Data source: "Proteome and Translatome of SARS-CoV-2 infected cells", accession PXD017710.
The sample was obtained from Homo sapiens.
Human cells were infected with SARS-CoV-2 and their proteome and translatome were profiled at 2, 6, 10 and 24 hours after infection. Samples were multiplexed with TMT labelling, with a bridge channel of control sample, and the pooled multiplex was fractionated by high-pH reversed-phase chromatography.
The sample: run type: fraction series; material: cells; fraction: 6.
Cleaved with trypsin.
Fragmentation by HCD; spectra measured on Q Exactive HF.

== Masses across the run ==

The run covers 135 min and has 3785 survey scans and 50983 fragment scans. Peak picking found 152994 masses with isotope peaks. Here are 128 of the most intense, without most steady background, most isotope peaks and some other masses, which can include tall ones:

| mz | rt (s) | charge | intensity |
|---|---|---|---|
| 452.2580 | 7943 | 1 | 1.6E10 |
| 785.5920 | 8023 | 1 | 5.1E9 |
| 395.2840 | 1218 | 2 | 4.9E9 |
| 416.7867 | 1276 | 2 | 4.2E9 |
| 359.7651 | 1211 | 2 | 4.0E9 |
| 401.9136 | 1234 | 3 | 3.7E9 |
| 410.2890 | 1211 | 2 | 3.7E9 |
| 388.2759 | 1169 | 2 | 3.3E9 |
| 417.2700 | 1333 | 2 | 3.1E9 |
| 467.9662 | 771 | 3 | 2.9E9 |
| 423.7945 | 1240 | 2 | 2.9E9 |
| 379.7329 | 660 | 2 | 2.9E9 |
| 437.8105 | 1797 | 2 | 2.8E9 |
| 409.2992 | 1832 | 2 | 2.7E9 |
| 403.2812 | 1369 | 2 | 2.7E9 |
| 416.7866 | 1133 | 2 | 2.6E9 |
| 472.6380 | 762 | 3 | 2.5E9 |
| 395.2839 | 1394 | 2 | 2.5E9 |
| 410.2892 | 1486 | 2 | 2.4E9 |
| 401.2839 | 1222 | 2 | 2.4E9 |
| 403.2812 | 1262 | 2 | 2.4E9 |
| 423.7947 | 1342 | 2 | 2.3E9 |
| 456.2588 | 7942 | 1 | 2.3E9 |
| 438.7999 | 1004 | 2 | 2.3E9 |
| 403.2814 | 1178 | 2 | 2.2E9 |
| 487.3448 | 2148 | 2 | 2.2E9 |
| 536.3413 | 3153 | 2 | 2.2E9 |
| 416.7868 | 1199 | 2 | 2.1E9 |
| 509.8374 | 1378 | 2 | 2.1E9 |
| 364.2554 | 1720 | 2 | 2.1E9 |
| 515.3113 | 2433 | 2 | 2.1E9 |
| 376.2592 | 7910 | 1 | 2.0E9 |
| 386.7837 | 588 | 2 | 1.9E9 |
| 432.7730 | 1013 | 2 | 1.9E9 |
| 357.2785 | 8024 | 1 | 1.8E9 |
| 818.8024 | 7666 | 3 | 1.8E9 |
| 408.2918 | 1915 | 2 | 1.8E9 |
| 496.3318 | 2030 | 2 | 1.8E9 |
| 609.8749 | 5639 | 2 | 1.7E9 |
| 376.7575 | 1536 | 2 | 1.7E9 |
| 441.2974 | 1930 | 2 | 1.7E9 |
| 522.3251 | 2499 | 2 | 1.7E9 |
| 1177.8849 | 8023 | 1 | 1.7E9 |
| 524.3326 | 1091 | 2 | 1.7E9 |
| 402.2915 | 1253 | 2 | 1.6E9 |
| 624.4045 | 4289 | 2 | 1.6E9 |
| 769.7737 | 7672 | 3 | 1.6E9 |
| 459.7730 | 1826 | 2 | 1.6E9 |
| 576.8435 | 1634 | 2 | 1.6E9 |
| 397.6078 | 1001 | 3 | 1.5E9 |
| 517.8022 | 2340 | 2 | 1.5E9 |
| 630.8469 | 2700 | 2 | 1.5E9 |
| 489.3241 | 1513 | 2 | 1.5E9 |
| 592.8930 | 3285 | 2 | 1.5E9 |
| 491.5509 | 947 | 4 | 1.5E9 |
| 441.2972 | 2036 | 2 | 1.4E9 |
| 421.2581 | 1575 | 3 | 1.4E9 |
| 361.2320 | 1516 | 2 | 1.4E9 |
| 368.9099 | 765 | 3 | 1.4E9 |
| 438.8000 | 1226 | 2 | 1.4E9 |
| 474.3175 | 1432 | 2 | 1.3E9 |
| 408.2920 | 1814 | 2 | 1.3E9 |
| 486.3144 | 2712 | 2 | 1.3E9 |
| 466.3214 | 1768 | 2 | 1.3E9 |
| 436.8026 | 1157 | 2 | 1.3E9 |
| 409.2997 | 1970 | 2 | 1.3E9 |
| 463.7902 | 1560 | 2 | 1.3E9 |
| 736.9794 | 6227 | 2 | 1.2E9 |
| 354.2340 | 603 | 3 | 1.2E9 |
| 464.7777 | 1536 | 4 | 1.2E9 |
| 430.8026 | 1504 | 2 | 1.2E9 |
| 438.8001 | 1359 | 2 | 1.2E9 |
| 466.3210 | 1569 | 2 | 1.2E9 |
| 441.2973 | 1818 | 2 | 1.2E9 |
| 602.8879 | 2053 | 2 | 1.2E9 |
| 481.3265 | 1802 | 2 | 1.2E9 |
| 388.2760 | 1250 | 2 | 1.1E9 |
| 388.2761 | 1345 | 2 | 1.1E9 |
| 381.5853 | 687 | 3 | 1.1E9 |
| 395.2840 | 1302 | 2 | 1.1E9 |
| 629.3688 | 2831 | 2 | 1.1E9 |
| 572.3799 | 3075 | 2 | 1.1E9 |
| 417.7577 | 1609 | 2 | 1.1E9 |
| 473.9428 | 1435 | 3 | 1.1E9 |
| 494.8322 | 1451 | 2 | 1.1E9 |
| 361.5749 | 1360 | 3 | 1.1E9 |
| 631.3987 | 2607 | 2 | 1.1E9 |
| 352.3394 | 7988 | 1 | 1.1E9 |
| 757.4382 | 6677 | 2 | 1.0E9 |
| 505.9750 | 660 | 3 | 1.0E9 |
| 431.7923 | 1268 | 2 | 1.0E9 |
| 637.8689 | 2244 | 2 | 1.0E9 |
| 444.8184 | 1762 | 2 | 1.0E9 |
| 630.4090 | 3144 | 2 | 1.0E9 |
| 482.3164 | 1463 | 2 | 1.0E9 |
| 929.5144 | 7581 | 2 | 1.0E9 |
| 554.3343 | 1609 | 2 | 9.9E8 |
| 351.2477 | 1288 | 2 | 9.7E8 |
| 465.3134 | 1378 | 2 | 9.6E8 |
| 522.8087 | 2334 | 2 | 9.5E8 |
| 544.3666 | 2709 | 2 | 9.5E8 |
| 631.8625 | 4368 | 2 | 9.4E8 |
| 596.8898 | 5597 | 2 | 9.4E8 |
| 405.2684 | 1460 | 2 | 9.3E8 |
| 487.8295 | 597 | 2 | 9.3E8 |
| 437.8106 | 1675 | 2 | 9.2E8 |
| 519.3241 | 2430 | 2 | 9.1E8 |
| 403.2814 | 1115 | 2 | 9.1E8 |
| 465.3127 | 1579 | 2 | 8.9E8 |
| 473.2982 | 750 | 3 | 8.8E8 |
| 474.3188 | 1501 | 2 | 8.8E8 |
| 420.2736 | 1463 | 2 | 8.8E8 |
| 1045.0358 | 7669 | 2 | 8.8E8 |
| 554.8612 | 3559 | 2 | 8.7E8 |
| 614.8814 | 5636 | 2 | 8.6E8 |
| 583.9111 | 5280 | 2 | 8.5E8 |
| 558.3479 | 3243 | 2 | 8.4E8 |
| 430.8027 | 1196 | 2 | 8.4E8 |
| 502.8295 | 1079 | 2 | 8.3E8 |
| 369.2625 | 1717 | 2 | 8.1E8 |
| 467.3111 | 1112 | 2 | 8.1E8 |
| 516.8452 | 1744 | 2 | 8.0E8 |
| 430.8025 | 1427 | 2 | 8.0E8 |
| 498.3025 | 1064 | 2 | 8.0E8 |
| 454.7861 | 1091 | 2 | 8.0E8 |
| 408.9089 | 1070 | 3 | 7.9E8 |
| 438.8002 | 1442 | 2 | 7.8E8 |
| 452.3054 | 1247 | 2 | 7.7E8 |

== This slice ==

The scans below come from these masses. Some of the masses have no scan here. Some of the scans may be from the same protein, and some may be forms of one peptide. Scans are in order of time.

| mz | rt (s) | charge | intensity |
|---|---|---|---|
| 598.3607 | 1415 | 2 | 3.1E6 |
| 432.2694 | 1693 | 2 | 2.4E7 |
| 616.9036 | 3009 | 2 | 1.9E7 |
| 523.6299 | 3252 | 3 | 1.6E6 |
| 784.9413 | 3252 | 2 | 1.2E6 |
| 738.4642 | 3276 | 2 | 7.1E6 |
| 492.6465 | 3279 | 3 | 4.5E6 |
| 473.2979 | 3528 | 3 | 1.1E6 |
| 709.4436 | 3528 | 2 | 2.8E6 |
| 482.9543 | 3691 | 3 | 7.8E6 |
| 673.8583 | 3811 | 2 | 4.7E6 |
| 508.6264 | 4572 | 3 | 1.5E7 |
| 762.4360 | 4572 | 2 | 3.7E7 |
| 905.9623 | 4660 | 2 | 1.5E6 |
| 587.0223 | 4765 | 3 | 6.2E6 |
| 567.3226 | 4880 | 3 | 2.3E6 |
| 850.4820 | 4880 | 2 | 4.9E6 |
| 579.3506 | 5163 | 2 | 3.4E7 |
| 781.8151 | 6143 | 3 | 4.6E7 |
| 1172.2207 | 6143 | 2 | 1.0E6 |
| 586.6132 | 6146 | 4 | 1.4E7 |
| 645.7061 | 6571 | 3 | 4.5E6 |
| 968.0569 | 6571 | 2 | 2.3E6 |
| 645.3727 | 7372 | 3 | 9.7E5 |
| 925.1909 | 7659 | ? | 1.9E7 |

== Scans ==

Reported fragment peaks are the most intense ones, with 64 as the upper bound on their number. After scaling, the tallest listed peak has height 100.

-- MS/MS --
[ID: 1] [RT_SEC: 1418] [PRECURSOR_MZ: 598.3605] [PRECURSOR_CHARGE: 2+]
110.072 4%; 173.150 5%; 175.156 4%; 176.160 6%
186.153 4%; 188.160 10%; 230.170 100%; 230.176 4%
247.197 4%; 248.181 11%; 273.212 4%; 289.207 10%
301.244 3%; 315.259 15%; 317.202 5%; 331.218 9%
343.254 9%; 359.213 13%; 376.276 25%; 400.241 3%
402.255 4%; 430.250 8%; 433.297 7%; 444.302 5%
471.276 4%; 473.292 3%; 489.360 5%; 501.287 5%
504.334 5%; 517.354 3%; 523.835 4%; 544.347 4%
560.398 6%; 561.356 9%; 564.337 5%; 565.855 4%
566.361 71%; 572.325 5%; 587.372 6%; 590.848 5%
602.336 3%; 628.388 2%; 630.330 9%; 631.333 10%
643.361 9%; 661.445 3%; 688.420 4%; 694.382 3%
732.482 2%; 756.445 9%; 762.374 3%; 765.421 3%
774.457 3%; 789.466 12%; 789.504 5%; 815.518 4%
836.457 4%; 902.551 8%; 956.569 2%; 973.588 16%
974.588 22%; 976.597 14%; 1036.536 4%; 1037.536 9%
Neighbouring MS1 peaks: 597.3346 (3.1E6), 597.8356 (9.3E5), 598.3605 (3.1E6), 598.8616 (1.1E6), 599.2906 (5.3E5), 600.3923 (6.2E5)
What it could be:
- [TMT6plex]-SM[Oxidation]ATAIK[TMT6plex], highly likely
Protein: Prominin-1 (PROM1, O43490)
Interpreted peaks:
intact tag	230.170
a1	289.207
b1	317.202
y1	376.276
b2-CH4SO	400.241
b3-CH4SO	471.276
y2	489.360
y3	560.398
precursor-CH4SO++	566.361
b4-CH4SO	572.325
b5-CH4SO	643.361
y4	661.445
y5	732.482
b6-CH4SO	756.445
y6-CH4SO	815.518

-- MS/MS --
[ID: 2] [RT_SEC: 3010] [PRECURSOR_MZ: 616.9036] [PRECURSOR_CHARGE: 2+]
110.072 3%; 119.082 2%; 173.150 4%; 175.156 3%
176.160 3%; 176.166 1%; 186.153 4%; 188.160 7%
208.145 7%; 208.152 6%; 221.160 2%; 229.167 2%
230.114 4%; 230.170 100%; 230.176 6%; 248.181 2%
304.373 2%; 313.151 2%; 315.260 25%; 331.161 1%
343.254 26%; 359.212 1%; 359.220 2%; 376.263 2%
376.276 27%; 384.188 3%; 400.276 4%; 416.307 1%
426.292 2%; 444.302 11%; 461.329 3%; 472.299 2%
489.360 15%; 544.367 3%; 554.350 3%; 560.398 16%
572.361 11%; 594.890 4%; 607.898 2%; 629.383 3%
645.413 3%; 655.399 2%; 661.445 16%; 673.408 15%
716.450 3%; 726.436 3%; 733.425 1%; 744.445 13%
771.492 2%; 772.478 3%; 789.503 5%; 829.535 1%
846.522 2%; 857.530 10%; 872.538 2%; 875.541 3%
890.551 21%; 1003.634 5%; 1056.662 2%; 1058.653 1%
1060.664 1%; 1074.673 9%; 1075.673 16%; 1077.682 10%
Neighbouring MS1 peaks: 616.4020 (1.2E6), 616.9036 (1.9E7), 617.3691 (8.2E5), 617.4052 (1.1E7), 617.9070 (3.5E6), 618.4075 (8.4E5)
What it could be:
- [TMT6plex]-ITQTALK[TMT6plex], almost certain
Protein: Lysophosphatidylcholine acyltransferase 2 (LPCAT2, Q7L5N7)
Interpreted peaks:
internal TQ	230.114
intact tag	230.170
internal TQT-H2O	313.151
a1	315.260
internal TQT	331.161
b1	343.254
y1	376.276
a2	416.307
b2-H2O	426.292
b2	444.302
y2	489.360
a3	544.367
b3-H2O	554.350
y3	560.398
b3	572.361
precursor-H2O++	607.898
a4	645.413
b4-H2O	655.399
y4	661.445
b4	673.408
a5	716.450
b5-H2O	726.436
b5	744.445
y5-H2O	771.492
y5-NH3	772.478
y5	789.503
a6	829.535
b6	857.530
y6-H2O	872.538
y6	890.551

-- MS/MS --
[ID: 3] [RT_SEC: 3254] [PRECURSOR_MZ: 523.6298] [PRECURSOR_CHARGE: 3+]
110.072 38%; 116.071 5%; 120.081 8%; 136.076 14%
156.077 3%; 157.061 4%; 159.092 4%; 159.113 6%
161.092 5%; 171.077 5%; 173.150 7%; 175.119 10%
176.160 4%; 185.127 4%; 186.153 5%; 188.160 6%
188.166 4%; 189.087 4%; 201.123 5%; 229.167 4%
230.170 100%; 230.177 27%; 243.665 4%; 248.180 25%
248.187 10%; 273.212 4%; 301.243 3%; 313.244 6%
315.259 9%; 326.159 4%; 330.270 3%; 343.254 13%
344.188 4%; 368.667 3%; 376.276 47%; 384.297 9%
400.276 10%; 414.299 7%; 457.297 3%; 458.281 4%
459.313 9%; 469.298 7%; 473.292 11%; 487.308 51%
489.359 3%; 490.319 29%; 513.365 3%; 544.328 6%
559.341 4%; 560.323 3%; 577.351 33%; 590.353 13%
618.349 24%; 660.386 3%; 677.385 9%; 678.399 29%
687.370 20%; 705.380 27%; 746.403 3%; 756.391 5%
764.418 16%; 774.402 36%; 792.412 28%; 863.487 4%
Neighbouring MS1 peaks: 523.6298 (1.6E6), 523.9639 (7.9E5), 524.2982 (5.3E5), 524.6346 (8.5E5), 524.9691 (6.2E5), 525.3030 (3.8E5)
What it could be:
- [TMT6plex]-IGSMSSVTSNK[TMT6plex], almost certain
Protein: Protein ITPRID2 (ITPRID2, P28290)
Interpreted peaks:
internal TS-CO	161.092
internal TS-H2O	171.077
internal TS	189.087
internal VT	201.123
intact tag	230.170
a1	315.259
b1	343.254
y1	376.276
b2	400.276
a3	459.313
b3-H2O	469.298
y2-NH3	473.292
b3	487.308
y2	490.319
y3-H2O	559.341
y3-NH3	560.323
y3	577.351
a4	590.353
b4	618.349
y4-H2O	660.386
a5	677.385
y4	678.399
b5-H2O	687.370
b5	705.380
a6	764.418
b6-H2O	774.402
b6	792.412

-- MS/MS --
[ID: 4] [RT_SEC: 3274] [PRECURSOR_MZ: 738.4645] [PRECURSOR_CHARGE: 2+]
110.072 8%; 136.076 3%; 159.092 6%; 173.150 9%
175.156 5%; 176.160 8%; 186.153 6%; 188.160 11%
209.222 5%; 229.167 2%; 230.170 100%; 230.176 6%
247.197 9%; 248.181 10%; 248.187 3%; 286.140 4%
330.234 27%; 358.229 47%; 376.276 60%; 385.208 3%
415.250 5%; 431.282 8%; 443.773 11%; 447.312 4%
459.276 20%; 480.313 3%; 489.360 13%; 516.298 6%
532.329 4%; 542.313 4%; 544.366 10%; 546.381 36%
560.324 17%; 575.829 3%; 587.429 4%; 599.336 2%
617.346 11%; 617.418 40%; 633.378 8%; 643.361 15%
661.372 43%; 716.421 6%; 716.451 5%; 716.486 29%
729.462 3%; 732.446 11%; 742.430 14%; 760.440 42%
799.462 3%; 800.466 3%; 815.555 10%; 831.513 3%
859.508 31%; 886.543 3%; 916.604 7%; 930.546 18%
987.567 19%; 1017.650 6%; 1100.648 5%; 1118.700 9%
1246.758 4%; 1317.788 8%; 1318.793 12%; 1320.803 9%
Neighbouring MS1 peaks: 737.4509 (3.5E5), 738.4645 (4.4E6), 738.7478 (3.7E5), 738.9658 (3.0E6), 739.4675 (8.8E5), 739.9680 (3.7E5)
What it could be:
- [TMT6plex]-QTTTVVAGIK[TMT6plex], almost certain
Protein: Prominin-1 (PROM1, O43490)
Interpreted peaks:
intact tag	230.170
a1	330.234
b1	358.229
y1	376.276
a2	431.282
b2	459.276
y2	489.360
a3	532.329
b3-H2O	542.313
y3	546.381
b3	560.324
y4	617.418
a4	633.378
b4-H2O	643.361
b4	661.372
y5	716.486
precursor-H2O++	729.462
a5	732.446
b5-H2O	742.430
b5	760.440
y6	815.555
a6	831.513
b6	859.508
y7	916.604
b7	930.546
b8	987.567
y8	1017.650
b9	1100.648
y9	1118.700

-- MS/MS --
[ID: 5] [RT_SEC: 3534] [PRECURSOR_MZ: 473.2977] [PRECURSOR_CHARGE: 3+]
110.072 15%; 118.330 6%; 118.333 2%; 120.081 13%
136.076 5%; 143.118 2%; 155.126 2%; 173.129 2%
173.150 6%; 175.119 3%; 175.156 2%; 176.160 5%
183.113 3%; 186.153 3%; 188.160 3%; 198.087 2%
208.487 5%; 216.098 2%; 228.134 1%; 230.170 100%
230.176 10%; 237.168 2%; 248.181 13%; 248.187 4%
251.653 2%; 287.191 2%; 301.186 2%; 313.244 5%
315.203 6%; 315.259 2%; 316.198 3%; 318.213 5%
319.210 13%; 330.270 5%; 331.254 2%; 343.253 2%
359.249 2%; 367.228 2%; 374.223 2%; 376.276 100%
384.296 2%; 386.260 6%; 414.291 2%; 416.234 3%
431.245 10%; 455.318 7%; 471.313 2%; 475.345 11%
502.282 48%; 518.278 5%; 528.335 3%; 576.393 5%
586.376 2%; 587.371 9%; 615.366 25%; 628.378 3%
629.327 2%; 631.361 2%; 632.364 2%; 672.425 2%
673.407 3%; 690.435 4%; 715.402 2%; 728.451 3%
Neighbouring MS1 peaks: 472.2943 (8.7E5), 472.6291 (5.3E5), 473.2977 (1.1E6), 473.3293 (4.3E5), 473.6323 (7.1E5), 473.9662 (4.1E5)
What it could be:
- [TMT6plex]-GSGAILNTVK[TMT6plex], almost certain
Protein: DENN domain-containing protein 1A (DENND1A, Q8TEH3)
Interpreted peaks:
internal NT-H2O	198.087
internal NT	216.098
internal LN	228.134
intact tag	230.170
b1	287.191
y1-NH3	359.249
b2	374.223
y1	376.276
b3	431.245
y2	475.345
b4	502.282
y3	576.393
a5	587.371
b5	615.366
y4-H2O	672.425
y4-NH3	673.407
y4	690.435
b6	728.451

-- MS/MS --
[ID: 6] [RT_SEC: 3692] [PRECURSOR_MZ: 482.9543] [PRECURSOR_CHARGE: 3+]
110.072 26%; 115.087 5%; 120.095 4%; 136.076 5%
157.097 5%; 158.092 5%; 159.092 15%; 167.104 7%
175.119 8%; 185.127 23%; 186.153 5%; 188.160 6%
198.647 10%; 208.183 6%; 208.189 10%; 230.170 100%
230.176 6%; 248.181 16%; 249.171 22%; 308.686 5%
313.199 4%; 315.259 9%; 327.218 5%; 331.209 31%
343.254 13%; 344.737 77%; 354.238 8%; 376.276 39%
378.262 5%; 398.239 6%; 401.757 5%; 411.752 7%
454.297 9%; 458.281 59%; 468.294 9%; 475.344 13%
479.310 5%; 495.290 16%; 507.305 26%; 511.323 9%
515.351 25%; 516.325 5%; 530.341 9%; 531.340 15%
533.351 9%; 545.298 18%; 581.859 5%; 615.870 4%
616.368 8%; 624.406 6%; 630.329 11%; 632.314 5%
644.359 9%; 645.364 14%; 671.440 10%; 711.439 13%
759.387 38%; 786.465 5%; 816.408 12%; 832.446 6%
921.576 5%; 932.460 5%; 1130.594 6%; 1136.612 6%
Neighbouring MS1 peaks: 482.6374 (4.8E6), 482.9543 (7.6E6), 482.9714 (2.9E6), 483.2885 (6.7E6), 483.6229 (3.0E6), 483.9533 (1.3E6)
What it could be:
- [TMT6plex]-LDWDGVRK[TMT6plex], almost certain
Protein: Lysophosphatidylcholine acyltransferase 2 (LPCAT2, Q7L5N7)
Interpreted peaks:
immonium W	159.092
intact tag	230.170
internal GVR	313.199
a1	315.259
b1	343.254
y4++	344.737
y1	376.276
b2	458.281
y6++	495.290
y2-NH3	515.351
a3	616.368
b3	644.359
y4-NH3	671.440
b4	759.387
y5-NH3	786.465
b5	816.408

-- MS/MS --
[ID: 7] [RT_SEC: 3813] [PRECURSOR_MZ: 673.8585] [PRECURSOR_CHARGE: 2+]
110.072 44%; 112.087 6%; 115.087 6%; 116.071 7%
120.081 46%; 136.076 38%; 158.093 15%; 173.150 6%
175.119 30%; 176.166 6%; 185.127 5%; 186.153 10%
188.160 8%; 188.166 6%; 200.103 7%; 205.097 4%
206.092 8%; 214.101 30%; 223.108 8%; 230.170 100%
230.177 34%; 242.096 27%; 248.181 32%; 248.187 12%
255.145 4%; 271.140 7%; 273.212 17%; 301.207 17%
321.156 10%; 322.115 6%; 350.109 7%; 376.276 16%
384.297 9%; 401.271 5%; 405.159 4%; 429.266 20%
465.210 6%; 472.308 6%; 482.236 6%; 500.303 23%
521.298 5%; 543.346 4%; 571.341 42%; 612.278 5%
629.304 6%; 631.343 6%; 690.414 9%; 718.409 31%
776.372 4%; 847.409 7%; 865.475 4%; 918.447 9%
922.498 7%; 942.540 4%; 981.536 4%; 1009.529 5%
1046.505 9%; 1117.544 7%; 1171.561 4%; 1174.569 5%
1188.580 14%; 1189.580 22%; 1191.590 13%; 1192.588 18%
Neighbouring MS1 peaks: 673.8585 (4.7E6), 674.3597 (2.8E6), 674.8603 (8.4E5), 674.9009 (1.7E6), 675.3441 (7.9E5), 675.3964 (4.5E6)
What it could be:
- [TMT6plex]-AQAAFFGSYR, almost certain
Protein: DENN domain-containing protein 1A (DENND1A, Q8TEH3)
Interpreted peaks:
immonium R-NH3	112.087
immonium F	120.081
immonium Y	136.076
y1-NH3	158.093
y1	175.119
internal QA	200.103
internal FG	205.097
intact tag	230.170
internal QAA	271.140
a1	273.212
b1	301.207
y2-NH3	321.156
a2	401.271
b2	429.266
y4-NH3	465.210
a3	472.308
y4	482.236
b3	500.303
a4	543.346
b4	571.341
y5-NH3	612.278
y5	629.304
a5	690.414
b5	718.409
y6	776.372
y7	847.409
b6	865.475
y8	918.447
b7	922.498
a8	981.536
b8	1009.529
y9	1046.505

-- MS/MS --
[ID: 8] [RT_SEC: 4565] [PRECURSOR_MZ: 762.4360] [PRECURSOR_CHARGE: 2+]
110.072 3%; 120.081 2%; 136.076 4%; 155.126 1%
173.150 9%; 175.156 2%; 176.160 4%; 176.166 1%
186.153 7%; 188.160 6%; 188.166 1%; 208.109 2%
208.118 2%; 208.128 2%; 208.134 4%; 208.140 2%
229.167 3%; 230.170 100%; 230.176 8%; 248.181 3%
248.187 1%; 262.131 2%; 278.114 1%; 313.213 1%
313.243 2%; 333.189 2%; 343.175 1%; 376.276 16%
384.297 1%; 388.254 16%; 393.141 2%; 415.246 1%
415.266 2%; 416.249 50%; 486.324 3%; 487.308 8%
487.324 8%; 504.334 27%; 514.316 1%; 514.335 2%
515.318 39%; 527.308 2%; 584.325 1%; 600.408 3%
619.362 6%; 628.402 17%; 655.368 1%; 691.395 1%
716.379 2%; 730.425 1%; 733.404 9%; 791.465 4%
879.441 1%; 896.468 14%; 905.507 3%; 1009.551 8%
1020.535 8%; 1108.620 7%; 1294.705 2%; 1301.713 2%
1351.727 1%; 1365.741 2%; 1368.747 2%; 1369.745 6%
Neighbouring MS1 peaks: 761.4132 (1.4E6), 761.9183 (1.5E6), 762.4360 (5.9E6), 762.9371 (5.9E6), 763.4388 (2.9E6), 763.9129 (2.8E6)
What it could be:
- [TMT6plex]-WVIYNDQK[TMT6plex], almost certain
Protein: Ubiquitin carboxyl-terminal hydrolase 5 (USP5, P45974)
Interpreted peaks:
immonium Y	136.076
intact tag	230.170
internal YN	278.114
y1	376.276
a1	388.254
internal YND	393.141
b1	416.249
y2-H2O	486.324
y2-NH3	487.308
a2	487.324
y2	504.334
b2	515.318
a3	600.408
y3	619.362
b3	628.402
y4-NH3	716.379
y4	733.404
b4	791.465
y5-NH3	879.441
y5	896.468
b5	905.507
y6	1009.551
b6	1020.535
y7	1108.620

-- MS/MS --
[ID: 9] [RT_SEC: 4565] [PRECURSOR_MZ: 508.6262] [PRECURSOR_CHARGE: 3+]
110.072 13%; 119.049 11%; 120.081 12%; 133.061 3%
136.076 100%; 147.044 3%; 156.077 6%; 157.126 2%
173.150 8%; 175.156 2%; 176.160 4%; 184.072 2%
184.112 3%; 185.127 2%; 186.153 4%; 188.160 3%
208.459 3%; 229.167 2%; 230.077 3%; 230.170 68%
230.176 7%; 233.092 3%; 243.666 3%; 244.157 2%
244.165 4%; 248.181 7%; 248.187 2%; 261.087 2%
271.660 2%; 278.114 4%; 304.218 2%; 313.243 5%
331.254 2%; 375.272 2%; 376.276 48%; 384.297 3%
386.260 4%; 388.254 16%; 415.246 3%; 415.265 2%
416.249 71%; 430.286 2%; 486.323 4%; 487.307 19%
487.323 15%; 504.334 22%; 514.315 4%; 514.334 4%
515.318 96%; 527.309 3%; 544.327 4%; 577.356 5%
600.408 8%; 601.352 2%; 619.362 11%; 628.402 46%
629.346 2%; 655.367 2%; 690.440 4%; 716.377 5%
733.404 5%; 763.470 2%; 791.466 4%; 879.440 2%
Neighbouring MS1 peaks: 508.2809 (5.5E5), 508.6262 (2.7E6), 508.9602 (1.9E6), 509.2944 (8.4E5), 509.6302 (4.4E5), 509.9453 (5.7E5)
Same neutral mass as scan 8, in a different charge state and at about the same time. The peaks in common include that scan's b1, b2, b3, b4, y1, y2, y3 and y4.
What it could be:
- [TMT6plex]-WVIYNDQK[TMT6plex], almost certain
Protein: Ubiquitin carboxyl-terminal hydrolase 5 (USP5, P45974)
Interpreted peaks:
immonium Y	136.076
internal ND	230.077
intact tag	230.170
y2-NH3++	244.157
internal YN	278.114
y1	376.276
a1	388.254
b1	416.249
y2-H2O	486.323
y2-NH3	487.307
a2	487.323
y2	504.334
b2	515.318
a3	600.408
y3-H2O	601.352
y3	619.362
b3	628.402
y4-NH3	716.377
y4	733.404
a4	763.470
b4	791.466
y5-NH3	879.440

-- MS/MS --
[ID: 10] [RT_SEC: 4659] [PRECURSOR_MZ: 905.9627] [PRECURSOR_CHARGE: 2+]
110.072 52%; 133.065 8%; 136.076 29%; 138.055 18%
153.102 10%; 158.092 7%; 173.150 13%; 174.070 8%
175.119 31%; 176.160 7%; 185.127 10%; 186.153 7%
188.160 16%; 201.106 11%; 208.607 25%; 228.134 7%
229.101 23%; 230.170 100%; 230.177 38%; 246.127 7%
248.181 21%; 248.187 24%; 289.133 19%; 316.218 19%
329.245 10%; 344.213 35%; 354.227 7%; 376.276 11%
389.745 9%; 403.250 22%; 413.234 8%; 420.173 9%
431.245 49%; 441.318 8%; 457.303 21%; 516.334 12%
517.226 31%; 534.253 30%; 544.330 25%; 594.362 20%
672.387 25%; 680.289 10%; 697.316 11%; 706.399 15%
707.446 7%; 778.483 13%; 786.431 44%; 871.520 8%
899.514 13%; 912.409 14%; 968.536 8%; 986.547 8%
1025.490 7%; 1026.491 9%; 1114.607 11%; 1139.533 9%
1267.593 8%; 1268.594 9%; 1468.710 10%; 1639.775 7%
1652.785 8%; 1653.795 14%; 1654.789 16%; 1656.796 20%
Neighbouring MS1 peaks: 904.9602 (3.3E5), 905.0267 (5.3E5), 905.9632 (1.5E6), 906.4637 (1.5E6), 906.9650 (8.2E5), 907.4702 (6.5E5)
What it could be:
- [TMT6plex]-NSLQNLSQYPMMR, almost certain
Protein: Protein ITPRID2 (ITPRID2, P28290)
Interpreted peaks:
immonium Y	136.076
y1-NH3	158.092
y1	175.119
internal PM-CO	201.106
internal NL	228.134
internal PM	229.101
intact tag	230.170
y2-NH3	289.133
a1	316.218
b1	344.213
a2	403.250
b2-H2O	413.234
y3-NH3	420.173
b2	431.245
a3	516.334
y4-NH3	517.226
y4	534.253
b3	544.330
b4	672.387
y5-NH3	680.289
y5	697.316
b5	786.431
a6	871.520
b6	899.514
y7	912.409
b7-H2O	968.536
b7	986.547
y8	1025.490
y8 isotope	1026.491
b8	1114.607
y9	1139.533
y10	1267.593
y10 isotope	1268.594

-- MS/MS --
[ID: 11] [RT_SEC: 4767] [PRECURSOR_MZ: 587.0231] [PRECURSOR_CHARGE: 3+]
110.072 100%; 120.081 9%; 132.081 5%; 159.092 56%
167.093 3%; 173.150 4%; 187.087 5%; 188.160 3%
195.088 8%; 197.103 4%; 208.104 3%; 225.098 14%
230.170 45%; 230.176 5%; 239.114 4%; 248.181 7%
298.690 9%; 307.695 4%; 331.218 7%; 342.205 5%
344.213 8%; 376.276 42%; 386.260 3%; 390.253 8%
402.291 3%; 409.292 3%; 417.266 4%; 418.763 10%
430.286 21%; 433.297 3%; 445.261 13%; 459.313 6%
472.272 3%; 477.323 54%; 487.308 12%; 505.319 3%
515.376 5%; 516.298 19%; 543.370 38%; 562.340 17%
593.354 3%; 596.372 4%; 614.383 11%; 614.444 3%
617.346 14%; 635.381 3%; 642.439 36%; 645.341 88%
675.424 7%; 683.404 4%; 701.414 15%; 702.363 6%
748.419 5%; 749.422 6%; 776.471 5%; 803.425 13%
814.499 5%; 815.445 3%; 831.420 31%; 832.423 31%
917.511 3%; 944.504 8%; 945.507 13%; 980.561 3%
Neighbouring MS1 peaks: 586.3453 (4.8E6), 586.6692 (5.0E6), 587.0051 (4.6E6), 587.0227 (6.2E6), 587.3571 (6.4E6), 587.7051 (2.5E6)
What it could be:
- [TMT6plex]-TVIVHGFTLGEK[TMT6plex], almost certain
Protein: Isoleucine--tRNA ligase, mitochondrial (IARS2, Q9NSE4)
Interpreted peaks:
immonium H	110.072
immonium F	120.081
intact tag	230.170
b1	331.218
y1	376.276
b5++	390.253
a2	402.291
b6++	418.763
b2	430.286
y2-H2O	487.308
y2	505.319
a3	515.376
b3	543.370
y3	562.340
a4	614.444
b4	642.439
y4	675.424
y5	776.471
y7	980.561
Further peaks fit a co-eluting peptide: [TMT6plex]-NTAEWLLSHTK[TMT6plex] (3+, m/z 586.67): b2 445.261, y2 477.323, b3 516.298, y3 614.383, b4 645.341, y4 701.414, y5 814.499, b5 831.420, b6 944.504

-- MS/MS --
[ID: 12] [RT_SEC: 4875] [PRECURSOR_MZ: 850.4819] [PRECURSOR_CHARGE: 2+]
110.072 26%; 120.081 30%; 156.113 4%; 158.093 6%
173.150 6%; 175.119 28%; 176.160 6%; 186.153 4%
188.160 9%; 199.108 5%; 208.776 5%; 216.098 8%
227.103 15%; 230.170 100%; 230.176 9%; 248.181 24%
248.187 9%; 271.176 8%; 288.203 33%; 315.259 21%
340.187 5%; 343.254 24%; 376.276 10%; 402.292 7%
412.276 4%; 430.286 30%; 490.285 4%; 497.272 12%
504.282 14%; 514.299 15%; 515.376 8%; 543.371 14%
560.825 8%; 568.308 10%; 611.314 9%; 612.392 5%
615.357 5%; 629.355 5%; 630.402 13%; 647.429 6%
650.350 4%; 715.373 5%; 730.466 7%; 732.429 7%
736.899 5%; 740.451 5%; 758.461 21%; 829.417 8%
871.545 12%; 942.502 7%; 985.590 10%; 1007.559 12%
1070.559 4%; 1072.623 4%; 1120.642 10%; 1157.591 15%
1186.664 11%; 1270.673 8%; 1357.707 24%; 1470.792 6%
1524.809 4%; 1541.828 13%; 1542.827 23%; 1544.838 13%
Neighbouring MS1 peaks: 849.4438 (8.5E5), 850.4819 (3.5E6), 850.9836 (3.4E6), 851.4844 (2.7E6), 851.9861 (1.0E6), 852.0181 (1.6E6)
What it could be:
- [TMT6plex]-LSLSQLNSNPELR, almost certain
Protein: Prominin-1 (PROM1, O43490)
Interpreted peaks:
y1-NH3	158.093
y1	175.119
internal PE-CO	199.108
internal SQ	216.098
internal PE	227.103
intact tag	230.170
y2-NH3	271.176
y2	288.203
a1	315.259
internal PEL	340.187
b1	343.254
a2	402.292
b2-H2O	412.276
b2	430.286
y4-NH3	497.272
y4	514.299
a3	515.376
b3	543.371
y5-NH3	611.314
b4-H2O	612.392
b4	630.402
y6	715.373
a5	730.466
b5-H2O	740.451
b5	758.461
y7	829.417
b6	871.545
y8	942.502
b7	985.590
y9	1070.559
b8	1072.623
y10	1157.591
b9	1186.664
y11	1270.673
y12	1357.707

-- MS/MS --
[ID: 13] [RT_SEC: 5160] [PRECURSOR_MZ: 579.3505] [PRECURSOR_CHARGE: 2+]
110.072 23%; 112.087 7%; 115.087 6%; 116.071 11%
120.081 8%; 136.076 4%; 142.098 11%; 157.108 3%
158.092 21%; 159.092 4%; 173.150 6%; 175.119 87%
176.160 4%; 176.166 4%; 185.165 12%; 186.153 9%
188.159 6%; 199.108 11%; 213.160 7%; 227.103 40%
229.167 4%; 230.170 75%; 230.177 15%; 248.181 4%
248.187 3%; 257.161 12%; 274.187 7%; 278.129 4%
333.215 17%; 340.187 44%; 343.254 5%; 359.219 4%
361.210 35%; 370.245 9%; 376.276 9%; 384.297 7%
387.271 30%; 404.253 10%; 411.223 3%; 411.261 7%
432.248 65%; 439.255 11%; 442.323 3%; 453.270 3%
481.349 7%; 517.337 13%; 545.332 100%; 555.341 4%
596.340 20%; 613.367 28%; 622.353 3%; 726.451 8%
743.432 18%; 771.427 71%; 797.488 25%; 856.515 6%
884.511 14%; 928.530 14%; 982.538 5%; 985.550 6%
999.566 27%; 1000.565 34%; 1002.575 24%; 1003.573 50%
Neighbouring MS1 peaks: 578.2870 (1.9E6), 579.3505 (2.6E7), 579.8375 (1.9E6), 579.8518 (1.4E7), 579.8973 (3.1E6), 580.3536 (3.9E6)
What it could be:
- [TMT6plex]-MALPELVR, almost certain
Protein: Ubiquitin carboxyl-terminal hydrolase 5 (USP5, P45974)
Interpreted peaks:
immonium R-NH3	112.087
y1-H2O	157.108
y1-NH3	158.092
y1	175.119
internal LV-CO	185.165
internal PE-CO	199.108
internal LV	213.160
internal PE	227.103
intact tag	230.170
y2-NH3	257.161
y2	274.187
a1	333.215
internal LPE	340.187
b1	361.210
y3-NH3	370.245
y3	387.271
a2	404.253
internal ALPE	411.223
b2	432.248
internal PELV	439.255
internal LPEL	453.270
a3	517.337
b3	545.332
y5-NH3	596.340
y5	613.367
y6	726.451
a5	743.432
b5	771.427
y7	797.488
a6	856.515
b6	884.511

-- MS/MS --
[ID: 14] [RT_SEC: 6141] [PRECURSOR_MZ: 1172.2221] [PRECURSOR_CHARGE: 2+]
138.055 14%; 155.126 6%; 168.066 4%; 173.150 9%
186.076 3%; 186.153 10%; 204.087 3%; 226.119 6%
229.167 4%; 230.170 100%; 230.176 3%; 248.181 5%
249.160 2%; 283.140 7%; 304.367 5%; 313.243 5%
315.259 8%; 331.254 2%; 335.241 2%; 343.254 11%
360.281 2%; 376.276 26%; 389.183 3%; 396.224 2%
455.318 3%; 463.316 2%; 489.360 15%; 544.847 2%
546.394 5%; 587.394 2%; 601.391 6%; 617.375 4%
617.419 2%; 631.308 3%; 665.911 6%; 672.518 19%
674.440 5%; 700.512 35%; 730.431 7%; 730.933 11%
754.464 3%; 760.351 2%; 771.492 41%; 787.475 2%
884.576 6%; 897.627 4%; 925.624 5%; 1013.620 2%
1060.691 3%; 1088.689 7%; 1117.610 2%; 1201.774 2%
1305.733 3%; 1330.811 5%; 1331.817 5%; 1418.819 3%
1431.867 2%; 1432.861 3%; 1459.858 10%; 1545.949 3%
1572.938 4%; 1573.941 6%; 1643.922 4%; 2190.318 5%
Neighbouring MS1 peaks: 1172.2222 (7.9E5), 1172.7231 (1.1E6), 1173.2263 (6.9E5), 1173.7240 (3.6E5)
What it could be:
- [TMT6plex]-LK[TMT6plex]PQYLEELPGQLK[TMT6plex], almost certain
Protein: Glutathione S-transferase Mu 3 (GSTM3, P21266)
Interpreted peaks:
internal PQ	226.119
intact tag	230.170
internal PGQ	283.140
a1	315.259
b1	343.254
y1	376.276
internal PQY	389.183
internal LPGQ	396.224
internal K[TMT6plex]P	455.318
y2	489.360
y3	617.419
internal PQYLE	631.308
b7++	665.911
a2	672.518
y4	674.440
b2	700.512
b8++	730.431
b8++ isotope	730.933
y5-NH3	754.464
internal PQYLEE	760.351
y5	771.492
y6	884.576
a4	897.627
b4	925.624
y7	1013.620
a5	1060.691
b5	1088.689
b6	1201.774
b7	1330.811
b7 isotope	1331.817
y10	1418.819
a8	1431.867
a8 isotope	1432.861
b8	1459.858
b9	1572.938
b9 isotope	1573.941
y12	1643.922

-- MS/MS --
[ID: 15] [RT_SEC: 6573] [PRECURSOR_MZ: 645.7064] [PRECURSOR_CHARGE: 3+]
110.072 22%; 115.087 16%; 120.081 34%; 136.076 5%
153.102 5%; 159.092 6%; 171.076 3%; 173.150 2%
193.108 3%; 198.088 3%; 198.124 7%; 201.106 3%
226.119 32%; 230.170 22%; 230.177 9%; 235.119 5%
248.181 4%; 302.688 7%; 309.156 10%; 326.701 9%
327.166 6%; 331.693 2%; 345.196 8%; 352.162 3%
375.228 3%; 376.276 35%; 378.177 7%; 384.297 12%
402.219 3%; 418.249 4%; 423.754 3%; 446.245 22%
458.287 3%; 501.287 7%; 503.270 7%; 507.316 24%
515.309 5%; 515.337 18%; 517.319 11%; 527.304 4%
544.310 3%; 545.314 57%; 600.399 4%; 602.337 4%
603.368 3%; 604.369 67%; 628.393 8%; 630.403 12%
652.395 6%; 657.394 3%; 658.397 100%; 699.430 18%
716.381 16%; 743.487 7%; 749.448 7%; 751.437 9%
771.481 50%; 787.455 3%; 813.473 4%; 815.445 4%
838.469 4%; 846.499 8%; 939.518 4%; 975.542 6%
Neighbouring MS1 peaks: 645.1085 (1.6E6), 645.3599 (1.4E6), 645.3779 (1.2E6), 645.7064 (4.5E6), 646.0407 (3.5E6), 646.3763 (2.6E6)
What it could be:
- [TMT6plex]-DTVLLPQTSFPMK[TMT6plex], almost certain
Protein: Isoleucine--tRNA ligase, mitochondrial (IARS2, Q9NSE4)
Interpreted peaks:
immonium F	120.081
internal PQ-CO	198.124
internal PQ	226.119
intact tag	230.170
y3++	302.688
internal PQT-H2O	309.156
internal PQT	327.166
b1	345.196
y1	376.276
a2	418.249
b2	446.245
y2	507.316
a3	517.319
b3-H2O	527.304
b3	545.314
y3	604.369
a4	630.403
b4	658.397
a5	743.487
y4	751.437
b5	771.481
y5	838.469
y6	939.518

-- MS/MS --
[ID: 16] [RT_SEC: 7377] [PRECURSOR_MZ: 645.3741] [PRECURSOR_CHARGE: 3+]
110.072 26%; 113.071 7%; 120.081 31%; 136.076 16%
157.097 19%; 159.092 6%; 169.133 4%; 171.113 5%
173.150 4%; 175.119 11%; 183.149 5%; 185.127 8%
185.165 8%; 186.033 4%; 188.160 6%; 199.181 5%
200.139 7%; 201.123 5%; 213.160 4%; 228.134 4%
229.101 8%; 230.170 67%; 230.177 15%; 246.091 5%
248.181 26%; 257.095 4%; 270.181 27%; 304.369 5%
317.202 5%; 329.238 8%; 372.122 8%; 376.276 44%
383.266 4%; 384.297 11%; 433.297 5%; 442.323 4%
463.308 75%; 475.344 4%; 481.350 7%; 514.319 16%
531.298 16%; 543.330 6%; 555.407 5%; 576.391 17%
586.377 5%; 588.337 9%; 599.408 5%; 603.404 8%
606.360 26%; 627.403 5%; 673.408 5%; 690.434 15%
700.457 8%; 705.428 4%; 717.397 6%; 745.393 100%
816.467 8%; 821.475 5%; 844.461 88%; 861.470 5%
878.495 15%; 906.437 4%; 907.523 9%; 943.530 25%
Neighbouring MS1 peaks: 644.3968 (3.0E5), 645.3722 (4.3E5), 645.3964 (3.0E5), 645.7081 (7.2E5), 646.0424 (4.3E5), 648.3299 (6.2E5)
What it could be:
- [TMT6plex]-SVDDVVVLGMNLSK[TMT6plex], almost certain
Protein: Adenosine 3'-phospho 5'-phosphosulfate transporter 2 (SLC35B3, Q9H1N7)
Interpreted peaks:
internal LG	171.113
internal VL-CO	185.165
internal NL-CO	200.139
internal LS	201.123
internal VL	213.160
internal NL	228.134
intact tag	230.170
internal MN	246.091
internal VLG	270.181
b1	317.202
y1	376.276
y2	463.308
b3	531.298
y3	576.391
y4-NH3	673.408
y4	690.434
a5	717.397
b5	745.393
a6	816.467
y5	821.475
b6	844.461
y6-NH3	861.470
y6	878.495
b7	943.530

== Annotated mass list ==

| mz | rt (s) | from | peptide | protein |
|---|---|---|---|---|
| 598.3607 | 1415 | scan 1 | [TMT6plex]-SM[Oxidation]ATAIK[TMT6plex] | PROM1 |
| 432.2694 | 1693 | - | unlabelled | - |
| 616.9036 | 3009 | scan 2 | [TMT6plex]-ITQTALK[TMT6plex] | LPCAT2 |
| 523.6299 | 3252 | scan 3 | [TMT6plex]-IGSMSSVTSNK[TMT6plex] | ITPRID2 |
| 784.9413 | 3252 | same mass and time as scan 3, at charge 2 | [TMT6plex]-IGSMSSVTSNK[TMT6plex] | ITPRID2 |
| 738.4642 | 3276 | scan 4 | [TMT6plex]-QTTTVVAGIK[TMT6plex] | PROM1 |
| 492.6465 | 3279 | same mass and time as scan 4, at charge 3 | [TMT6plex]-QTTTVVAGIK[TMT6plex] | PROM1 |
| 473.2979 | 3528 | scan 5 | [TMT6plex]-GSGAILNTVK[TMT6plex] | DENND1A |
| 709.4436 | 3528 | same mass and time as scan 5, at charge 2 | [TMT6plex]-GSGAILNTVK[TMT6plex] | DENND1A |
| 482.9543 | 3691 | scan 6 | [TMT6plex]-LDWDGVRK[TMT6plex] | LPCAT2 |
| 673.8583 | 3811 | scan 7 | [TMT6plex]-AQAAFFGSYR | DENND1A |
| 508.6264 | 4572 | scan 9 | [TMT6plex]-WVIYNDQK[TMT6plex] | USP5 |
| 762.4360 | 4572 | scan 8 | [TMT6plex]-WVIYNDQK[TMT6plex] | USP5 |
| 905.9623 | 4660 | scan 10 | [TMT6plex]-NSLQNLSQYPMMR | ITPRID2 |
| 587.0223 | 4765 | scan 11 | [TMT6plex]-TVIVHGFTLGEK[TMT6plex] | IARS2 |
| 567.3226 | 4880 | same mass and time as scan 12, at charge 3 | [TMT6plex]-LSLSQLNSNPELR | PROM1 |
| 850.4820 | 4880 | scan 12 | [TMT6plex]-LSLSQLNSNPELR | PROM1 |
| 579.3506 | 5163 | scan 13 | [TMT6plex]-MALPELVR | USP5 |
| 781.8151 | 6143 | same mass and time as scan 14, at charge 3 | [TMT6plex]-LK[TMT6plex]PQYLEELPGQLK[TMT6plex] | GSTM3 |
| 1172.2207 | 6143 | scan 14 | [TMT6plex]-LK[TMT6plex]PQYLEELPGQLK[TMT6plex] | GSTM3 |
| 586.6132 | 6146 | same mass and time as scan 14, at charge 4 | [TMT6plex]-LK[TMT6plex]PQYLEELPGQLK[TMT6plex] | GSTM3 |
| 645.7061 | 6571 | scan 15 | [TMT6plex]-DTVLLPQTSFPMK[TMT6plex] | IARS2 |
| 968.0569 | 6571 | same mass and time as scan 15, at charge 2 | [TMT6plex]-DTVLLPQTSFPMK[TMT6plex] | IARS2 |
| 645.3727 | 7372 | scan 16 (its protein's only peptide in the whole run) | [TMT6plex]-SVDDVVVLGMNLSK[TMT6plex] | SLC35B3 (rests on one peptide) |
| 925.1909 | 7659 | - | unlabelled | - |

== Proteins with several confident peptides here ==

- Scans 1, 4 and 12: 3 peptides of Prominin-1 (PROM1, O43490). These scans cover residues 258-264, 321-333 and 374-383 of its 865 residues.
- Scans 2 and 6: 2 peptides of Lysophosphatidylcholine acyltransferase 2 (LPCAT2, Q7L5N7). These scans cover residues 106-112 and 355-362 of its 544 residues.
- Scans 3 and 10: 2 peptides of Protein ITPRID2 (ITPRID2, P28290). These scans cover residues 268-278 and 922-934 of its 1259 residues.
- Scans 5 and 7: 2 peptides of DENN domain-containing protein 1A (DENND1A, Q8TEH3). These scans cover residues 315-324 and 411-420 of its 1009 residues.
- Scans 8, 9 and 13: 2 peptides of Ubiquitin carboxyl-terminal hydrolase 5 (USP5, P45974). These scans cover residues 517-524 and 829-836 of its 858 residues.
- Scans 11 and 15: 2 peptides of Isoleucine--tRNA ligase, mitochondrial (IARS2, Q9NSE4). These scans cover residues 62-74 and 650-661 of its 1012 residues.